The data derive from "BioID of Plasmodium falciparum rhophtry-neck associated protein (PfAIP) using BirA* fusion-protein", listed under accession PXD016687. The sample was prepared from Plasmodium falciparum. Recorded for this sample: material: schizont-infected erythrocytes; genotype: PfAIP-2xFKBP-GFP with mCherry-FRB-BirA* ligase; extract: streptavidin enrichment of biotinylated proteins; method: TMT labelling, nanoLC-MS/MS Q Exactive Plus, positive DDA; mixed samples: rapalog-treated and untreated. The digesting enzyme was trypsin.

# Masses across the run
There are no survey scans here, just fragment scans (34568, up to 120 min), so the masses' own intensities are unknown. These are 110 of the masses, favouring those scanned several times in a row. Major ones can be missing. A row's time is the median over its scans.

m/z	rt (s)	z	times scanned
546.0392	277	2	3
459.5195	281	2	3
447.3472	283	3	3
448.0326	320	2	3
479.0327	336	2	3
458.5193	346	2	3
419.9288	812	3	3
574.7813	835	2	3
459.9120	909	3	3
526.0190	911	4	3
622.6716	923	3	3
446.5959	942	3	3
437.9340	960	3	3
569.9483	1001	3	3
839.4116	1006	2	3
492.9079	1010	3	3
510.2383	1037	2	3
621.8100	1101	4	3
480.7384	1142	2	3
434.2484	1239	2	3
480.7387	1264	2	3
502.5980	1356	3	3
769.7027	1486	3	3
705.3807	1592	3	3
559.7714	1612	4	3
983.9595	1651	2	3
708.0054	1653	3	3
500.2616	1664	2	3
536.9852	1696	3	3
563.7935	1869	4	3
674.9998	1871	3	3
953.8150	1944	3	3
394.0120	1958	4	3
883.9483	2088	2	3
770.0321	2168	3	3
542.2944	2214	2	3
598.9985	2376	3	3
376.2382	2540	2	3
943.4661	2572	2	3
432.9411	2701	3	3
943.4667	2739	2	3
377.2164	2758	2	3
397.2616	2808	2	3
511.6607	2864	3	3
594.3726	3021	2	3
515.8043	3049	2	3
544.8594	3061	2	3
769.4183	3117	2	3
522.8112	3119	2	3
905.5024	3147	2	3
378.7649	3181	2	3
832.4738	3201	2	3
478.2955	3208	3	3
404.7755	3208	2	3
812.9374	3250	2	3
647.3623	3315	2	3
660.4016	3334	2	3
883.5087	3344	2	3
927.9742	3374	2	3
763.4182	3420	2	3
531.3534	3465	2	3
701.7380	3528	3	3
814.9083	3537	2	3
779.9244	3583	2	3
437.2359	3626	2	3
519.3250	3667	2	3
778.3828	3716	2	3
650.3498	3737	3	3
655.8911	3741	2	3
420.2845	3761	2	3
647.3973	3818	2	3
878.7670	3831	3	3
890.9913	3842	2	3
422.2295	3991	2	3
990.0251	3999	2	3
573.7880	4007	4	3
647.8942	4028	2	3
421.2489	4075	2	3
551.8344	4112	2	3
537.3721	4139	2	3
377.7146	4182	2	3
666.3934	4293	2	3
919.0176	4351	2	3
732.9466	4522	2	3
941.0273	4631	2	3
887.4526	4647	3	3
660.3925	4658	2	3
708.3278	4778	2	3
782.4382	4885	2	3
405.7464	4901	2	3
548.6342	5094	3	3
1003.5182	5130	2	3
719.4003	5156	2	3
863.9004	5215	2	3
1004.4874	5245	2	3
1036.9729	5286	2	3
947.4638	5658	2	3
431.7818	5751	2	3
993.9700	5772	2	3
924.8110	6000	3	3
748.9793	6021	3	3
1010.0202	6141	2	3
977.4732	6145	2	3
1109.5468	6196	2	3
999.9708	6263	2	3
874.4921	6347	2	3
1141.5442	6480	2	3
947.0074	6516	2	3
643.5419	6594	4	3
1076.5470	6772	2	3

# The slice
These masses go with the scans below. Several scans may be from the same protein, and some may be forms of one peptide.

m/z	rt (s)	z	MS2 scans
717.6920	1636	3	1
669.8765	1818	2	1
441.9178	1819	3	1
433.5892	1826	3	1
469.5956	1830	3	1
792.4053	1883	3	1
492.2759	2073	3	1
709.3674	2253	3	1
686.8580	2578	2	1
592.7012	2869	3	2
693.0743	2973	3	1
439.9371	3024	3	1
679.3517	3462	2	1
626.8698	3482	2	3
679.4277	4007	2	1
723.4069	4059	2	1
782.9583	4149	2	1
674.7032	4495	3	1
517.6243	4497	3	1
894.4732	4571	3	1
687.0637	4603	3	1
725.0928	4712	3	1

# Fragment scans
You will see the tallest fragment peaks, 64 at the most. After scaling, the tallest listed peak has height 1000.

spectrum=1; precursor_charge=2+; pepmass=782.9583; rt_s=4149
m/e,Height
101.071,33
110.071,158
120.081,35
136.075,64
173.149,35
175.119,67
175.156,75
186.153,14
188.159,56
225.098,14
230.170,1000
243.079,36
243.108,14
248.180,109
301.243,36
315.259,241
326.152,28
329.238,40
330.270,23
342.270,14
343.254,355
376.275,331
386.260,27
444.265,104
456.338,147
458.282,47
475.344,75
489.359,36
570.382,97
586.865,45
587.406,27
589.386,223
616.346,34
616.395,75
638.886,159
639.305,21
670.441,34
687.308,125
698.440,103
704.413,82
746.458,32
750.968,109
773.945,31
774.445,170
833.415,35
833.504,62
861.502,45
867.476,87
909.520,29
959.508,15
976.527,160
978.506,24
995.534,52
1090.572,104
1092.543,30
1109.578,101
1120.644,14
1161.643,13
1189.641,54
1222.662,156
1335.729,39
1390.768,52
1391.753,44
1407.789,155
Candidate sequences:
#1 [+229.1629]-ILNQYDNVK[+229.1629], 0.99
Protein: Signal recognition particle subunit SRP72, putative (PF3D7_1136400, Q8II00)
Peak identities: 101.07: Imm-Q, 136.08: Imm-Y, 230.17: cleaved tag, 243.11: int NQ, 315.26: a1, 343.25: b1, 376.28: y1, 456.34: b2, 475.34: y2, 570.38: b3, 589.39: y3, 670.44: a4, 698.44: b4, 704.41: y4, 773.95: p-H2O^2, 774.45: p-NH3^2, 833.50: a5, 861.50: b5, 867.48: y5, 959.51: b6-NH3, 976.53: b6, 978.51: y6-NH3, 995.53: y6, 1090.57: b7, 1092.54: y7-NH3, 1109.58: y7, 1161.64: a8, 1189.64: b8, 1222.66: y8

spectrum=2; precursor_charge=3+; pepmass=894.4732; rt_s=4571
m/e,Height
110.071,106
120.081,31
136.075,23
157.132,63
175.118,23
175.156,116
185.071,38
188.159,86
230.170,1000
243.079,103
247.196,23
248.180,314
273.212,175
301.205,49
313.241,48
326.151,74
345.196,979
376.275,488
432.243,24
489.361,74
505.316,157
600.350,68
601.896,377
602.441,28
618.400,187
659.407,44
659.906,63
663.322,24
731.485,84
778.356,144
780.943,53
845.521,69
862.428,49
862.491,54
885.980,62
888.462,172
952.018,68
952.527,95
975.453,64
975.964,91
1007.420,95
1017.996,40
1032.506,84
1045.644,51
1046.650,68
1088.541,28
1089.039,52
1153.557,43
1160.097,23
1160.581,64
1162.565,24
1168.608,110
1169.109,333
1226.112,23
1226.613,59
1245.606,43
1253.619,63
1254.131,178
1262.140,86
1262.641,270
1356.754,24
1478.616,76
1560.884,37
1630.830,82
Candidate sequences:
#1 [+229.1629]-N[+0.9840]GFNDDNINEDK[+229.1629]NIIEK[+229.1629] at M+1, 0.85
Protein: Zinc finger protein, putative (PF3D7_1468900, Q8IKE8)
Peak identities: 120.08: Imm-F, 230.17: cleaved tag, 345.20: b1, 376.28: y1, 505.32: y2, 601.90: y6^2, 618.40: y3, 659.41: y7^2, 659.91: y7^2 iso1, 663.32: b4, 731.49: y4, 778.36: b5, 780.94: y9^2, 845.52: y5, 888.46: p-NH3^3, 952.02: y12^2, 952.53: y12^2 iso1, 975.45: b13^2, 1007.42: b7, 1088.54: b15^2, 1089.04: b15^2 iso1, 1160.10: y16-NH3^2, 1168.61: y16^2, 1169.11: y16^2 iso1, 1478.62: b11, 1560.88: y9

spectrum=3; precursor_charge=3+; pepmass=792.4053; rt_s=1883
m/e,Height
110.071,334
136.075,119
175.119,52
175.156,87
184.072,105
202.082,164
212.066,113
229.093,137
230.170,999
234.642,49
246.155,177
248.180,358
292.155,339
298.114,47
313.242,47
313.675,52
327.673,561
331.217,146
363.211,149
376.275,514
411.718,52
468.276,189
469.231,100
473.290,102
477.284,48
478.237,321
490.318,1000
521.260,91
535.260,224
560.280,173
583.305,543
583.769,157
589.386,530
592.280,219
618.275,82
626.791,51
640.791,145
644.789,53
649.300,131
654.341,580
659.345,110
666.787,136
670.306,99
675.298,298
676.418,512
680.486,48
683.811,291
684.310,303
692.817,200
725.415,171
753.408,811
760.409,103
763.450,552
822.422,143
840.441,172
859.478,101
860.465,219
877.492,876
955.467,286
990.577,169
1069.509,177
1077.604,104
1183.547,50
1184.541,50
Candidate sequences:
#1 [+229.1629]-THDAVSDNNNSINSSVNK[+229.1629] at M+1, 0.99
Protein: phosphatidate phosphatase (PF3D7_0303200, O77317)
Peak identities: 110.07: Imm-H, 184.07: int NS-H2O, 202.08: int NS, 229.09: int NN, 230.17: cleaved tag, 234.64: b2^2, 292.16: b3^2, 327.67: b4^2, 331.22: b1, 376.28: y1, 411.72: b6-H2O^2, 468.28: b2, 469.23: b7-H2O^2, 473.29: y2-NH3, 478.24: b7^2, 490.32: y2, 535.26: b8^2, 583.31: b3, 583.77: b9-NH3^2, 589.39: y3, 592.28: b9^2, 640.79: b10-NH3^2, 649.30: b10^2, 654.34: b4, 676.42: y4, 683.81: b11-H2O^2, 684.31: b11-NH3^2, 692.82: b11^2, 725.42: a5, 753.41: b5, 763.45: y5, 822.42: b6-H2O, 840.44: b6, 859.48: y6-H2O, 860.47: y6-NH3, 877.49: y6, 955.47: b7, 990.58: y7, 1069.51: b8, 1077.60: y8, 1183.55: b9, 1184.54: b9 iso1

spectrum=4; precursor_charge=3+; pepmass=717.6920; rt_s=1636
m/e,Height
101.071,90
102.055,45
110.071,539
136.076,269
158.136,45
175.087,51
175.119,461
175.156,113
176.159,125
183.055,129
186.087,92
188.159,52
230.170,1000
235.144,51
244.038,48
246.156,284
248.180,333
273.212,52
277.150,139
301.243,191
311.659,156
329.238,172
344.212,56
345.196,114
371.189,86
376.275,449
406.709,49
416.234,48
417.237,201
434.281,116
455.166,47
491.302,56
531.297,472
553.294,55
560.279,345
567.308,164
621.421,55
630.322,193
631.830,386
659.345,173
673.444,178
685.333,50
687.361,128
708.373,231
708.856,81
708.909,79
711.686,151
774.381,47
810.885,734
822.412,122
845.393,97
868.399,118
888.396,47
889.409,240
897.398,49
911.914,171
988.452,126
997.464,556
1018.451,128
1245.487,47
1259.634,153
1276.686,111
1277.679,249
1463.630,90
Candidate sequences:
#1 [+229.1629]-VSN[+0.9840]GGEDEVSNGREDK[+229.1629], 0.99
Protein: S-antigen protein (PF10_0343, Q03400)
Peak identities: 102.06: Imm-E, 230.17: cleaved tag, 246.16: y2^2, 301.24: a1, 329.24: b1, 376.28: y1, 417.24: y5^2, 491.30: y2, 531.30: b3, 567.31: y8^2, 631.83: y9^2, 711.69: p-H2O^3, 774.38: b6, 810.89: y13^2, 868.40: y14^2, 888.40: b15^2, 889.41: b7, 911.91: y15^2, 1018.45: b8

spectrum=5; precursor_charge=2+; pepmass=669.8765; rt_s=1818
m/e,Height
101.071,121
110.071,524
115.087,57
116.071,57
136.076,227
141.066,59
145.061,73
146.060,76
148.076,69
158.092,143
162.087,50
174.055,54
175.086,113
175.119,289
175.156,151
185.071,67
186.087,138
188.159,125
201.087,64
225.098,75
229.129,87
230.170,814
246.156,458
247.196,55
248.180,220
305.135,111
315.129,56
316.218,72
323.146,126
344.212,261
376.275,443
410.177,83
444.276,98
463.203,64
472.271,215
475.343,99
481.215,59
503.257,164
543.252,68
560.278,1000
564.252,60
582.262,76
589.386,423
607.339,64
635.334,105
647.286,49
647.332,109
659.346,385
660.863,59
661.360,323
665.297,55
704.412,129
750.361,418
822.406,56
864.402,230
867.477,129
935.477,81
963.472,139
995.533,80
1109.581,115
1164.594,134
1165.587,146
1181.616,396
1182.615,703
Relative to scan 1, the neutral mass is about 226.16 Da lighter. Shared peaks include that scan's y1, y2, y3, y4, y5 and y6. Shifted by that mass: scan 1's b3 to 344.21 (b1 here), b4 to 472.27 (b2 here), b5 to 635.33 (b3 here), b6 to 750.36 (b4 here), b7 to 864.40 (b5 here).
Candidate sequences:
#1 [+229.1629]-NQYDNVK[+229.1629], 0.99
Protein: Signal recognition particle subunit SRP72, putative (PF3D7_1136400, Q8II00)
Peak identities: 101.07: Imm-Q, 136.08: Imm-Y, 230.17: cleaved tag, 316.22: a1, 344.21: b1, 376.28: y1, 444.28: a2, 472.27: b2, 475.34: y2, 589.39: y3, 607.34: a3, 635.33: b3, 660.86: p-H2O^2, 661.36: p-NH3^2, 704.41: y4, 750.36: b4, 864.40: b5, 867.48: y5, 935.48: a6, 963.47: b6, 995.53: y6

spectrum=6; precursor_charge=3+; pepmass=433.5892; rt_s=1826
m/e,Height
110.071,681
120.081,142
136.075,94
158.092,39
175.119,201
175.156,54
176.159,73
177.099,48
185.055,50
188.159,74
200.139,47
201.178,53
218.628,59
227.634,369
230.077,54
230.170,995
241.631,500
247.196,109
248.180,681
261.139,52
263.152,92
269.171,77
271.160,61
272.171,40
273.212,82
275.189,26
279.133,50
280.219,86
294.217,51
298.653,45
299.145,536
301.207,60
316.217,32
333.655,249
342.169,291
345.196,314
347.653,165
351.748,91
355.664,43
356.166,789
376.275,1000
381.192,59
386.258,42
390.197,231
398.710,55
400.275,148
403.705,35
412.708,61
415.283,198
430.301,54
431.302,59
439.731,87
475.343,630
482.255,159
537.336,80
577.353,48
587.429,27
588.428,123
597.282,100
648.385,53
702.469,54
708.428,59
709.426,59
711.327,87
Candidate sequences:
#1 [+229.1629]-N[+0.9840]HDNLVK[+229.1629], 0.50
#2 [+229.1629]-N[+0.9840]HDNIVK[+229.1629], 0.50
I/L variants: identical fragment masses.
Protein: ATPase AAA-type core domain-containing protein (PF3D7_0503200, Q8I469)
Peak identities, assuming the first: 110.07: Imm-H, 230.08: int DN, 230.17: cleaved tag, 241.63: b2^2, 299.15: b3^2, 345.20: b1, 347.65: b4-NH3^2, 356.17: b4^2, 376.28: y1, 403.71: b5-H2O^2, 412.71: b5^2, 475.34: y2, 482.26: b2, 588.43: y3, 597.28: b3, 702.47: y4, 711.33: b4

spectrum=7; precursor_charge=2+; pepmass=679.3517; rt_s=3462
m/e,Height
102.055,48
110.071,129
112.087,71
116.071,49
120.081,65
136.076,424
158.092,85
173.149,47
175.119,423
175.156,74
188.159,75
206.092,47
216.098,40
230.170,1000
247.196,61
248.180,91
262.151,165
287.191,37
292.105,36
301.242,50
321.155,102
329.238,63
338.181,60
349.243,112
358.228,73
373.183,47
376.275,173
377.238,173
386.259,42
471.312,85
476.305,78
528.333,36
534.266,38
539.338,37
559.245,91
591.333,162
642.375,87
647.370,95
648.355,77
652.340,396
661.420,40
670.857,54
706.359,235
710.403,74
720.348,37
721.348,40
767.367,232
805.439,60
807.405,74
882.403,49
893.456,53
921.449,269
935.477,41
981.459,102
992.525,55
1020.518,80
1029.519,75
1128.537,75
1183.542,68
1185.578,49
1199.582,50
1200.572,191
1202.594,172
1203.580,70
Candidate sequences:
#1 [+229.1629]-FVDDTNVYR, 0.99
Protein: Pre-mRNA-processing-splicing factor 8, putative (PF3D7_0405400, Q8I1X5)
Peak identities: 112.09: Imm-R-NH3, 120.08: Imm-F, 136.08: Imm-Y, 158.09: y1-NH3, 175.12: y1, 216.10: int TN, 230.17: cleaved tag, 321.16: y2-NH3, 338.18: y2, 349.24: a1, 377.24: b1, 476.31: b2, 534.27: y4-NH3, 591.33: b3, 652.34: y5, 706.36: b4, 767.37: y6, 807.41: b5, 893.46: a6, 921.45: b6, 981.46: y8, 992.53: a7, 1020.52: b7

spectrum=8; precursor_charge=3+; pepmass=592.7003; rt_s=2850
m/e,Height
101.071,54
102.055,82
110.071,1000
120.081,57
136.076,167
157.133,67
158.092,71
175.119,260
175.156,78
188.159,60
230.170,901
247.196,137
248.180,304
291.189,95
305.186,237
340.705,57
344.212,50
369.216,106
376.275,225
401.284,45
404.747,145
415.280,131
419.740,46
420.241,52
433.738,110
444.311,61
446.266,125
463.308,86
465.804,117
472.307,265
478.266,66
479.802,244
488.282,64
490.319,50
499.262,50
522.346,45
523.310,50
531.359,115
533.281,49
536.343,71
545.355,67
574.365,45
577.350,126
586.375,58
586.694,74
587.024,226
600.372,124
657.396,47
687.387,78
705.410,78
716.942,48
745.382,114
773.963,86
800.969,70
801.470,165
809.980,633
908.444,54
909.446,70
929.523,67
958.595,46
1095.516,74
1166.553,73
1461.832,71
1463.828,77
Candidate sequences:
#1 [+229.1629]-K[+229.1629]IEELQNSK[+229.1629], 0.99
Protein: Merozoite surface protein 7 (C5HWN1)
Peak identities: 101.07: Imm-Q, 102.06: Imm-E, 230.17: cleaved tag, 376.28: y1, 415.28: b3^2, 463.31: y2, 479.80: b4^2, 536.34: b5^2, 577.35: y3, 586.69: p-H2O^3, 587.02: p-NH3^3, 600.37: b6^2, 657.40: b7^2, 705.41: y4, 801.47: y5-NH3, 929.52: y6-H2O, 958.60: b4

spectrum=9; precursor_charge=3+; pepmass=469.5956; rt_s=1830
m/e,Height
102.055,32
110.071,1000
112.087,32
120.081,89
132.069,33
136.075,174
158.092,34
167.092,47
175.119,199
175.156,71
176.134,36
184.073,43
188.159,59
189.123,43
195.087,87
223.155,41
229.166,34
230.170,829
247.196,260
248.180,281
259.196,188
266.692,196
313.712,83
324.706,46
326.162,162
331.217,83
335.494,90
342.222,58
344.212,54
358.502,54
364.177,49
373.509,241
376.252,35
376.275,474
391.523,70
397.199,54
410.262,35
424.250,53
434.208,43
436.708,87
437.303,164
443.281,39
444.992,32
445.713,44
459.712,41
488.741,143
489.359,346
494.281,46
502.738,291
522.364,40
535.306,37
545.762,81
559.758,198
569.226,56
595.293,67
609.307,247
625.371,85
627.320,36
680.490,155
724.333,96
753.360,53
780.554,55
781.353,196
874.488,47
Candidate sequences:
#1 [+229.1629]-TYDN[+0.9840]GHIK[+229.1629], 0.99
Protein: DNA repair endonuclease XPF, putative (PF3D7_1368800, Q8ID22)
Peak identities: 110.07: Imm-H, 136.08: Imm-Y, 230.17: cleaved tag, 313.71: y3^2, 331.22: b1, 342.22: y4^2, 376.28: y1, 459.71: b6^2, 489.36: y2, 494.28: b2, 609.31: b3, 724.33: b4, 753.36: a5, 781.35: b5

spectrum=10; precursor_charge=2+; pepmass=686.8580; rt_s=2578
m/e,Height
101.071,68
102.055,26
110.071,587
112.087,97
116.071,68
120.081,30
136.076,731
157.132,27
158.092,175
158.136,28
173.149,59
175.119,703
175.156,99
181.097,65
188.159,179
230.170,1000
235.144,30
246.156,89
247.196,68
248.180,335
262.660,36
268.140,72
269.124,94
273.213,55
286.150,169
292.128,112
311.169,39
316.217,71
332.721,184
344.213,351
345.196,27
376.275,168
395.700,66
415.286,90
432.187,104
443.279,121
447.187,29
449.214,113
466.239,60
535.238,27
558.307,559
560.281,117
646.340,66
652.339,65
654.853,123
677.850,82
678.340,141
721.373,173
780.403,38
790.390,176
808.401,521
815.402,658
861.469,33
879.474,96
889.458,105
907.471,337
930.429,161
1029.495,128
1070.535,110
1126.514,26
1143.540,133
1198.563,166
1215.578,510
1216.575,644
Candidate sequences:
#1 [+229.1629]-NVDYSVYQR, 0.99
Protein: Phosphatidylinositol 4-kinase, putative (PF3D7_0419900, B9ZSJ6)
Peak identities: 101.07: Imm-Q, 112.09: Imm-R-NH3, 136.08: Imm-Y, 158.09: y1-NH3, 175.12: y1, 230.17: cleaved tag, 286.15: y2-NH3, 292.13: int YQ, 316.22: a1, 344.21: b1, 415.29: a2, 443.28: b2, 449.21: y3-NH3, 466.24: y3, 558.31: b3, 652.34: y5, 677.85: p-H2O^2, 678.34: p-NH3^2, 721.37: b4, 780.40: a5, 790.39: b5-H2O, 808.40: b5, 815.40: y6, 879.47: a6, 889.46: b6-H2O, 907.47: b6, 930.43: y7, 1029.50: y8, 1070.54: b7

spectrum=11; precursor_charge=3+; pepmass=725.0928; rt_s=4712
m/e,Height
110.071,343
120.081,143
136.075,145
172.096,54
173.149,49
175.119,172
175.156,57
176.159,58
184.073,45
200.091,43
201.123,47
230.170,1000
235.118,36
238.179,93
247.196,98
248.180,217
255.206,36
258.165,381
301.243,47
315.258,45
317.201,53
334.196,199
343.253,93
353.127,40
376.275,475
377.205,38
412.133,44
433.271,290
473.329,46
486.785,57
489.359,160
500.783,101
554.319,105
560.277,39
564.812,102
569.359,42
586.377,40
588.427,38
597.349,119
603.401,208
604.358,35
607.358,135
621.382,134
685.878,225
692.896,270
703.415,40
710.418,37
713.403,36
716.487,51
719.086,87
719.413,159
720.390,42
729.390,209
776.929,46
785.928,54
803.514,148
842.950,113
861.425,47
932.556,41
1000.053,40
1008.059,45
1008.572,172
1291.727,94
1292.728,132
Candidate sequences:
#1 [+229.1629]-SLRPTSEQLQ[+0.9840]SLNLK[+229.1629], 0.99
Protein: phosphatidate phosphatase (PF3D7_0303200, O77317)
Peak identities: 230.17: cleaved tag, 317.20: b1, 376.28: y1, 489.36: y2, 500.78: b7^2, 564.81: b8^2, 569.36: b3-NH3, 586.38: b3, 603.40: y3, 685.88: b10^2, 716.49: y4, 719.09: p-H2O^3, 719.41: p-NH3^3, 720.39: b11-H2O^2, 729.39: b11^2, 776.93: b12-H2O^2, 785.93: b12^2, 803.51: y5, 842.95: b13^2, 932.56: y6

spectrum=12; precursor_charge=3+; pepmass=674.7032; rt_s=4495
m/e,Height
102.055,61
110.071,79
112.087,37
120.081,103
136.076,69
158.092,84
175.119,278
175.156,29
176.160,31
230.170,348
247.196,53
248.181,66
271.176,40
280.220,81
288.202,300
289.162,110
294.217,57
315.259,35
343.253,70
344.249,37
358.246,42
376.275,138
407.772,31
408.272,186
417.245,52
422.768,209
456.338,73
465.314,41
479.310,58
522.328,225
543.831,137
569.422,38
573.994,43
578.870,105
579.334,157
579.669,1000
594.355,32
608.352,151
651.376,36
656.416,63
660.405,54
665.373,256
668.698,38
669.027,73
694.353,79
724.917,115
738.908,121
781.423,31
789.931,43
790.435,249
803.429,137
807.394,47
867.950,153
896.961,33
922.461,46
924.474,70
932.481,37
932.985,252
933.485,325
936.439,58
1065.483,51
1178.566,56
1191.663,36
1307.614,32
Candidate sequences:
#1 [+229.1629]-K[+229.1629]QELEENFEELR, 0.99
Protein: threonine--tRNA ligase (PF3D7_1126000, Q8IIA4)
Peak identities: 102.06: Imm-E, 112.09: Imm-R-NH3, 120.08: Imm-F, 158.09: y1-NH3, 175.12: y1, 230.17: cleaved tag, 271.18: y2-NH3, 288.20: y2, 294.22: b1^2, 358.25: b2^2, 417.25: y3, 422.77: b3^2, 479.31: b4^2, 543.83: b5^2, 608.35: b6^2, 665.37: b7^2, 668.70: p-H2O^3, 669.03: p-NH3^3, 738.91: b8^2, 803.43: b9^2, 807.39: y6, 867.95: b10^2, 936.44: y7, 1065.48: y8, 1178.57: y9, 1307.61: y10

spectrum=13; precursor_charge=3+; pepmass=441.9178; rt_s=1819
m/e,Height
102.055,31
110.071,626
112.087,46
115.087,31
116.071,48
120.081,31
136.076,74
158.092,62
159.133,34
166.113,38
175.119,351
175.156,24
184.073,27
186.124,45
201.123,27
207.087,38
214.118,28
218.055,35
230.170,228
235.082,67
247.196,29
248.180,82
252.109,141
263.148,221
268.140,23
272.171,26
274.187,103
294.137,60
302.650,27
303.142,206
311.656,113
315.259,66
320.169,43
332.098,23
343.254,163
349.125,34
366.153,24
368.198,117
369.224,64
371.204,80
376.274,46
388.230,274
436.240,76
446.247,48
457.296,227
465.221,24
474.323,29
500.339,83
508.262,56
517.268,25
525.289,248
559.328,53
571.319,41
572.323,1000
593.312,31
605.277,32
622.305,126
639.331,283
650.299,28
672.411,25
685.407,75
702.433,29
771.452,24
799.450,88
Candidate sequences:
#1 [+229.1629]-INDINHNVR, 0.99
Protein: Merozoite organizing protein (PF3D7_0917000, Q8I2Y3)
Peak identities: 110.07: Imm-H, 112.09: Imm-R-NH3, 158.09: y1-NH3, 175.12: y1, 186.12: int NV-CO, 214.12: int NV, 230.17: cleaved tag, 252.11: int NH, 263.15: y4^2, 274.19: y2, 311.66: y5-NH3^2, 315.26: a1, 320.17: y5^2, 343.25: b1, 366.15: int NHN, 368.20: y6-NH3^2, 371.20: y3-NH3, 388.23: y3, 436.24: p-NH3^3, 457.30: b2, 465.22: int NHNV, 508.26: y4-NH3, 517.27: b7-NH3^2, 525.29: y4, 572.32: b3, 622.31: y5-NH3, 639.33: y5, 685.41: b4, 771.45: a5, 799.45: b5

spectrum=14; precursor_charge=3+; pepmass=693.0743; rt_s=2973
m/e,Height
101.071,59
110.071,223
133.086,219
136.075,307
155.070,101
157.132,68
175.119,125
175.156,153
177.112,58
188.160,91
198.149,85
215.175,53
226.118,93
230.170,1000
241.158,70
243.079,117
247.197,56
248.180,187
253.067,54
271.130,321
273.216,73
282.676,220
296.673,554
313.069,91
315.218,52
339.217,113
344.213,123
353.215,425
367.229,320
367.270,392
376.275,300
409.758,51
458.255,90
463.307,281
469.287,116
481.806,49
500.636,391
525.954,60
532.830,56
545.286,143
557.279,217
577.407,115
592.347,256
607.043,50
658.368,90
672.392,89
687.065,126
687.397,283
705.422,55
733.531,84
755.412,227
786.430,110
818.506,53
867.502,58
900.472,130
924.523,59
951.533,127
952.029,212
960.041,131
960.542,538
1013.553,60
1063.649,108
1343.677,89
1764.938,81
Candidate sequences:
#1 [+229.1629]-NNSLQNITNDK[+229.1629]K[+229.1629] at M+1, 0.99
Protein: Zinc finger protein, putative (PF3D7_1433400, Q8ILC9)
Peak identities: 101.07: Imm-Q, 230.17: cleaved tag, 344.21: b1, 367.27: y2^2, 376.28: y1, 458.26: b2, 481.81: y4^2, 545.29: b3, 658.37: b4, 687.07: p-NH3^3, 687.40: p-NH3^3 iso1, 733.53: y2, 786.43: b5, 900.47: b6, 1013.55: b7, 1063.65: y5, 1343.68: b10

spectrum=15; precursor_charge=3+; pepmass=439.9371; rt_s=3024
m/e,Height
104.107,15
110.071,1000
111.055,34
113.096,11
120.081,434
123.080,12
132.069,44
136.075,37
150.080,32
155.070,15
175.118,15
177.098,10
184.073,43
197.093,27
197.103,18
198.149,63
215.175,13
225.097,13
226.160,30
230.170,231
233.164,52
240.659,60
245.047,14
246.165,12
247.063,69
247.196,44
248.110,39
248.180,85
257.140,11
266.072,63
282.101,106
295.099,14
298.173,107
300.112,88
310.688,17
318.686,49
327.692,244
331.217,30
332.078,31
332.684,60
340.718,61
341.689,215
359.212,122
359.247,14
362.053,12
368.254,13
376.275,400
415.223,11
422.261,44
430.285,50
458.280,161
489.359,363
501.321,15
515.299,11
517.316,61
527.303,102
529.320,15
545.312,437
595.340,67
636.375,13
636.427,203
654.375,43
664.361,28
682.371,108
Candidate sequences:
#1 [+229.1629]-EVSHFIK[+229.1629], 0.95
Protein: Ubiquinone biosynthesis protein COQ4 homolog, mitochondrial (COQ4, Q8IIP1)
Peak identities: 110.07: Imm-H, 120.08: Imm-F, 197.10: int SH-CO, 225.10: int SH, 230.17: cleaved tag, 331.22: a1, 332.68: b4-H2O^2, 341.69: b4^2, 359.21: b1, 359.25: y1-NH3, 376.28: y1, 415.22: b5^2, 430.29: a2, 458.28: b2, 489.36: y2, 517.32: a3, 527.30: b3-H2O, 545.31: b3, 636.43: y3, 654.38: a4, 664.36: b4-H2O, 682.37: b4

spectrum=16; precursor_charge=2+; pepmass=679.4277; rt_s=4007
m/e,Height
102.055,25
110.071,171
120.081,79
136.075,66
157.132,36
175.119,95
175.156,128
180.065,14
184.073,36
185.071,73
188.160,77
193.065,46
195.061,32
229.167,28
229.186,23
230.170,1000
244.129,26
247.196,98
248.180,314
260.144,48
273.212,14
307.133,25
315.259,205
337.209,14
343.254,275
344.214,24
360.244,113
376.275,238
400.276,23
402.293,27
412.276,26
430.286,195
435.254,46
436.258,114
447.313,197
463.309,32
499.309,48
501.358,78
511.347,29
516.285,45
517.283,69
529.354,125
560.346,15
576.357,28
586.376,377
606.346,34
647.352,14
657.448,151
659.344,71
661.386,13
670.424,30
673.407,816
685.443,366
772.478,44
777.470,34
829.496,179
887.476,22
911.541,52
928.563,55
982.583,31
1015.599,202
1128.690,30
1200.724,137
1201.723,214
Candidate sequences:
#1 [+229.1629]-ISVGVPEAK[+229.1629], 0.99
Protein: phosphatidate phosphatase (PF3D7_0303200, O77317)
Peak identities: 102.06: Imm-E, 230.17: cleaved tag, 244.13: int SVG, 315.26: a1, 337.21: y4^2, 343.25: b1, 376.28: y1, 402.29: a2, 412.28: b2-H2O, 430.29: b2, 447.31: y2, 501.36: a3, 511.35: b3-H2O, 529.35: b3, 576.36: y3, 586.38: b4, 657.45: a5, 670.42: p-H2O^2, 673.41: y4, 685.44: b5, 772.48: y5, 829.50: y6, 911.54: b7, 928.56: y7, 982.58: b8, 1015.60: y8

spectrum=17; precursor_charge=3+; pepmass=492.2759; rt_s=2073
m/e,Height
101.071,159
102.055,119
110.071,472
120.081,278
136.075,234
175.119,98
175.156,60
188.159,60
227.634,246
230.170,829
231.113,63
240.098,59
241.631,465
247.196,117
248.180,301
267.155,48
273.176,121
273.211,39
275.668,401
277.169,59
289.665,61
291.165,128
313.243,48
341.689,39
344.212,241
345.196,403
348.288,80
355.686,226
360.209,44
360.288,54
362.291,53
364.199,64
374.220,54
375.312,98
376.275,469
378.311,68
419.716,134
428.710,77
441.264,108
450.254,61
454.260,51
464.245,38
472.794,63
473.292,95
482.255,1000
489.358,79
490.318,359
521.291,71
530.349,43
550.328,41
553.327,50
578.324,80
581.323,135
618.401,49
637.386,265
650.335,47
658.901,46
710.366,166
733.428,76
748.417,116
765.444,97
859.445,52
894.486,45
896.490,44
Candidate sequences:
#1 [+229.1629]-N[+0.9840]HVEQFNK[+229.1629], 0.98
Protein: Glutathione peroxidase (Q27742)
Peak identities: 101.07: Imm-Q, 102.06: Imm-E, 110.07: Imm-H, 120.08: Imm-F, 230.17: cleaved tag, 241.63: b2^2, 291.17: b3^2, 345.20: b1, 355.69: b4^2, 376.28: y1, 419.72: b5^2, 454.26: a2, 464.25: b2-H2O, 473.29: y2-NH3, 482.26: b2, 490.32: y2, 553.33: a3, 581.32: b3, 637.39: y3, 710.37: b4, 748.42: y4-NH3, 765.44: y4, 894.49: y5

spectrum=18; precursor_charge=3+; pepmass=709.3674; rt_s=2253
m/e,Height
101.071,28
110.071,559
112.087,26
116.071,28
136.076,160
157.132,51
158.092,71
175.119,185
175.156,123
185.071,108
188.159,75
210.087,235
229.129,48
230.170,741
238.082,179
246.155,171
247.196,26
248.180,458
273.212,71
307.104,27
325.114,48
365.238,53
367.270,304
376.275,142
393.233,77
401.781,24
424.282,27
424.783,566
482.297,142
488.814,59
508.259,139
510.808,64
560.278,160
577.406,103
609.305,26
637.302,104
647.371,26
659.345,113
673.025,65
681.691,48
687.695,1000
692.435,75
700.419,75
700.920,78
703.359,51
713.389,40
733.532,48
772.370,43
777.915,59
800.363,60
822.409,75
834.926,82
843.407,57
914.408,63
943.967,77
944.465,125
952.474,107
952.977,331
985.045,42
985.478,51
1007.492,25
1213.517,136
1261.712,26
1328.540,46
Candidate sequences:
#1 [+229.1629]-YDEYNTM[+15.9949]N[+0.9840]DK[+229.1629]K[+229.1629] at M+1, 0.85
Protein: Vacuolar protein sorting-associated protein 9, putative (PF3D7_0815800, Q8IAZ5)
Peak identities: 136.08: Imm-Y, 230.17: cleaved tag, 365.24: a1, 367.27: y2^2, 376.28: y1, 393.23: b1, 424.78: y3^2, 482.30: y4^2, 508.26: b2, 609.31: a3, 637.30: b3, 687.70: p-CH4SO^3, 703.36: p-NH3^3, 733.53: y2, 772.37: a4, 800.36: b4, 914.41: b5, 1213.52: b8-CH4SO, 1261.71: y7-CH4SO, 1328.54: b9-CH4SO

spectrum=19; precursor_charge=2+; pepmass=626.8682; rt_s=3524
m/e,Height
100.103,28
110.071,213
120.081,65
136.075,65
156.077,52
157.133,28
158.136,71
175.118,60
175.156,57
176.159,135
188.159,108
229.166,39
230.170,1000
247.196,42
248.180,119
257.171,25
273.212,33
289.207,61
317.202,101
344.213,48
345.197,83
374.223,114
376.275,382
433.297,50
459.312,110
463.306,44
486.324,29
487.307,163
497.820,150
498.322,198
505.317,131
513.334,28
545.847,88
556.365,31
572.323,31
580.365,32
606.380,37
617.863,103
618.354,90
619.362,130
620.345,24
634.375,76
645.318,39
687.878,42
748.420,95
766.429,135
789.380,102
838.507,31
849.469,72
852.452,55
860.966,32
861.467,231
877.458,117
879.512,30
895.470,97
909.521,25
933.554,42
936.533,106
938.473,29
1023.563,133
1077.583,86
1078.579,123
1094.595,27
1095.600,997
Candidate sequences:
#1 [+229.1629]-SGLFNEK[+229.1629], 0.99
Protein: S-antigen protein (PF10_0343, Q03400)
Peak identities: 120.08: Imm-F, 230.17: cleaved tag, 289.21: a1, 317.20: b1, 374.22: b2, 376.28: y1, 459.31: a3, 487.31: b3, 505.32: y2, 606.38: a4, 617.86: p-H2O^2, 618.35: p-NH3^2, 619.36: y3, 634.38: b4, 748.42: b5, 766.43: y4, 849.47: a6, 877.46: b6, 879.51: y5, 936.53: y6

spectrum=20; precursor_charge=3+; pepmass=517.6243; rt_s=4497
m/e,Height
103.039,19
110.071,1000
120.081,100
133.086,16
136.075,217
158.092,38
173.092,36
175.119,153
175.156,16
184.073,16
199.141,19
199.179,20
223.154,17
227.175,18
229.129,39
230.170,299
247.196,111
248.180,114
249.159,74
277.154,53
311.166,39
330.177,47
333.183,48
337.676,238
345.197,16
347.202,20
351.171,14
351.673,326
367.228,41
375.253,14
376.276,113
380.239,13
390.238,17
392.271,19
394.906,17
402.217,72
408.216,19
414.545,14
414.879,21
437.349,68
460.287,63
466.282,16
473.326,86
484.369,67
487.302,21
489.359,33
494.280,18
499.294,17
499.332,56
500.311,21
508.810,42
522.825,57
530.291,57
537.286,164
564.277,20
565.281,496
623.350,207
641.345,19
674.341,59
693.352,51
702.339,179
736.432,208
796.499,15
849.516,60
Candidate sequences:
#1 [+229.1629]-N[+0.9840]GYHILYLTAR, 0.99
Protein: phosphatidate phosphatase (PF3D7_0303200, O77317)
Peak identities: 110.07: Imm-H, 136.08: Imm-Y, 158.09: y1-NH3, 173.09: int TA, 175.12: y1, 199.18: int IL-CO, 227.18: int IL, 229.13: y2-NH3, 230.17: cleaved tag, 249.16: int LY-CO, 277.15: int LY, 330.18: y3-NH3, 345.20: b1, 347.20: y3, 351.67: b4^2, 390.24: int ILY, 402.22: b2, 408.22: b5^2, 460.29: y4, 537.29: a3, 565.28: b3, 623.35: y5, 674.34: a4, 702.34: b4, 736.43: y6, 849.52: y7

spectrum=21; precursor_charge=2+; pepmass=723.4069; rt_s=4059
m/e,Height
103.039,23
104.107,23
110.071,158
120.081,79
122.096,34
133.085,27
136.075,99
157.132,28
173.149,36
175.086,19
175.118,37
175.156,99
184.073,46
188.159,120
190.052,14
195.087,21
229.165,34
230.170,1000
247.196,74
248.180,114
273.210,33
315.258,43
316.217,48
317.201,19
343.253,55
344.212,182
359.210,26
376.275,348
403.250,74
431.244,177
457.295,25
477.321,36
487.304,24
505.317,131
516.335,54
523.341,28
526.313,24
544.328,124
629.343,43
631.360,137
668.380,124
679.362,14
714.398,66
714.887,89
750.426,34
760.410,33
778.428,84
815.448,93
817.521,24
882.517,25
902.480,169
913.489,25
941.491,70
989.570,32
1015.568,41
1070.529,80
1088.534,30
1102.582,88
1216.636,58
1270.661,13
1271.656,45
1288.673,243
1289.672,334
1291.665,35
Candidate sequences:
#1 [+229.1629]-NSLSFYEK[+229.1629], 0.99
Protein: phosphatidate phosphatase (PF3D7_0303200, O77317)
Peak identities: 120.08: Imm-F, 136.08: Imm-Y, 230.17: cleaved tag, 316.22: a1, 344.21: b1, 376.28: y1, 403.25: a2, 431.24: b2, 487.30: y2-H2O, 505.32: y2, 516.34: a3, 526.31: b3-H2O, 544.33: b3, 631.36: b4, 668.38: y3, 714.40: p-H2O^2, 714.89: p-NH3^2, 760.41: b5-H2O, 778.43: b5, 815.45: y4, 902.48: y5, 941.49: b6, 1015.57: y6, 1070.53: b7

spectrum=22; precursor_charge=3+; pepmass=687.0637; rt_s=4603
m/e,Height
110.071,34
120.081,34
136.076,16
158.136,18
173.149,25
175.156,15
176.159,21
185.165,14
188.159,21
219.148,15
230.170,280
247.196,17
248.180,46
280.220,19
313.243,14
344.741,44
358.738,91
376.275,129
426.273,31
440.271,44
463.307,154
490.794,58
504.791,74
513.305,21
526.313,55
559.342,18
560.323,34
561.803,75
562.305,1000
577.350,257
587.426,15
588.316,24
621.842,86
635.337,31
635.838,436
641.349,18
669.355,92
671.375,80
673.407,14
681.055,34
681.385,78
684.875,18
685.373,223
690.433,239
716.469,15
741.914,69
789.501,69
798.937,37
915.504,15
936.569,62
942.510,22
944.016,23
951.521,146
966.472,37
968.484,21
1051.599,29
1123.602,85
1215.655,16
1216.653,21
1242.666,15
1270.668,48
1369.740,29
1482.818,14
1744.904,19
Candidate sequences:
#1 [+229.1629]-K[+229.1629]EYEDFVLNSK[+229.1629], 0.99
Protein: Merozoite surface protein 7 (C5HWN1)
Peak identities: 120.08: Imm-F, 136.08: Imm-Y, 230.17: cleaved tag, 358.74: b2^2, 376.28: y1, 440.27: b3^2, 463.31: y2, 504.79: b4^2, 559.34: y3-H2O, 560.32: y3-NH3, 562.31: b5^2, 577.35: y3, 587.43: b1, 635.84: b6^2, 673.41: y4-NH3, 681.06: p-H2O^3, 681.39: p-NH3^3, 685.37: b7^2, 690.43: y4, 716.47: b2, 741.91: b8^2, 789.50: y5, 798.94: b9^2, 936.57: y6, 1051.60: y7, 1123.60: b5, 1270.67: b6, 1369.74: b7, 1482.82: b8

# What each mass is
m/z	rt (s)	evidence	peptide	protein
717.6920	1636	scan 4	[+229.1629]-VSN[+0.9840]GGEDEVSNGREDK[+229.1629]	PF10_0343
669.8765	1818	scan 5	[+229.1629]-NQYDNVK[+229.1629]	Signal recognition particle subunit SRP72, putative (Q8II00)
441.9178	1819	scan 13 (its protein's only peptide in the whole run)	[+229.1629]-INDINHNVR	Merozoite organizing protein (Q8I2Y3) (rests on one peptide)
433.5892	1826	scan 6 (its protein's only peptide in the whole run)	[+229.1629]-N[+0.9840]HDNLVK[+229.1629] (I or L uncertain)	ATPase AAA-type core domain-containing protein (Q8I469) (rests on one peptide)
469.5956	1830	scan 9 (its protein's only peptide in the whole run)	[+229.1629]-TYDN[+0.9840]GHIK[+229.1629]	DNA repair endonuclease XPF, putative (Q8ID22) (rests on one peptide)
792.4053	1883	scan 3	[+229.1629]-THDAVSDNNNSINSSVNK[+229.1629] at M+1	phosphatidate phosphatase (O77317)
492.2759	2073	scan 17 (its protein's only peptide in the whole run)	[+229.1629]-N[+0.9840]HVEQFNK[+229.1629]	Glutathione peroxidase (Q27742) (rests on one peptide)
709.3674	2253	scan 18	[+229.1629]-YDEYNTM[+15.9949]N[+0.9840]DK[+229.1629]K[+229.1629] at M+1	Vacuolar protein sorting-associated protein 9, putative (Q8IAZ5)
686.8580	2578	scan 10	[+229.1629]-NVDYSVYQR	Phosphatidylinositol 4-kinase, putative (B9ZSJ6)
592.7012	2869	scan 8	[+229.1629]-K[+229.1629]IEELQNSK[+229.1629]	Merozoite surface protein 7 (C5HWN1)
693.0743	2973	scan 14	[+229.1629]-NNSLQNITNDK[+229.1629]K[+229.1629] at M+1	Zinc finger protein, putative (Q8ILC9)
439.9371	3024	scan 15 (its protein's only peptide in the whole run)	[+229.1629]-EVSHFIK[+229.1629]	COQ4 (rests on one peptide)
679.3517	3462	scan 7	[+229.1629]-FVDDTNVYR	Pre-mRNA-processing-splicing factor 8, putative (Q8I1X5)
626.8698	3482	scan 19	[+229.1629]-SGLFNEK[+229.1629]	PF10_0343
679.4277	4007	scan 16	[+229.1629]-ISVGVPEAK[+229.1629]	phosphatidate phosphatase (O77317)
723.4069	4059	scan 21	[+229.1629]-NSLSFYEK[+229.1629]	phosphatidate phosphatase (O77317)
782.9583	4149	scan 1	[+229.1629]-ILNQYDNVK[+229.1629]	Signal recognition particle subunit SRP72, putative (Q8II00)
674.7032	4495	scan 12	[+229.1629]-K[+229.1629]QELEENFEELR	threonine--tRNA ligase (Q8IIA4)
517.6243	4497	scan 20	[+229.1629]-N[+0.9840]GYHILYLTAR	phosphatidate phosphatase (O77317)
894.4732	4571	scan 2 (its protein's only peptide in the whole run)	[+229.1629]-N[+0.9840]GFNDDNINEDK[+229.1629]NIIEK[+229.1629] at M+1	Zinc finger protein, putative (Q8IKE8) (rests on one peptide)
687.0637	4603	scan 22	[+229.1629]-K[+229.1629]EYEDFVLNSK[+229.1629]	Merozoite surface protein 7 (C5HWN1)
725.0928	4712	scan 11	[+229.1629]-SLRPTSEQLQ[+0.9840]SLNLK[+229.1629]	phosphatidate phosphatase (O77317)

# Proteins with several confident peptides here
- Scans 1 and 5: 2 peptides of Signal recognition particle subunit SRP72, putative (PF3D7_1136400, Q8II00). These scans cover residues 389-397 of its 886 residues.
- Scans 3, 11, 16, 20 and 21: 5 peptides of phosphatidate phosphatase (PF3D7_0303200, O77317). These scans cover residues 259-276, 900-914, 988-998, 1083-1091 and 1147-1154 of its 1162 residues.
- Scans 4 and 19: 2 peptides of S-antigen protein (PF10_0343, Q03400). These scans cover residues 44-50 and 121-136 of its 585 residues.
- Scans 8 and 22: 2 peptides of Merozoite surface protein 7 (C5HWN1). These scans cover residues 71-79 and 249-259 of its 351 residues.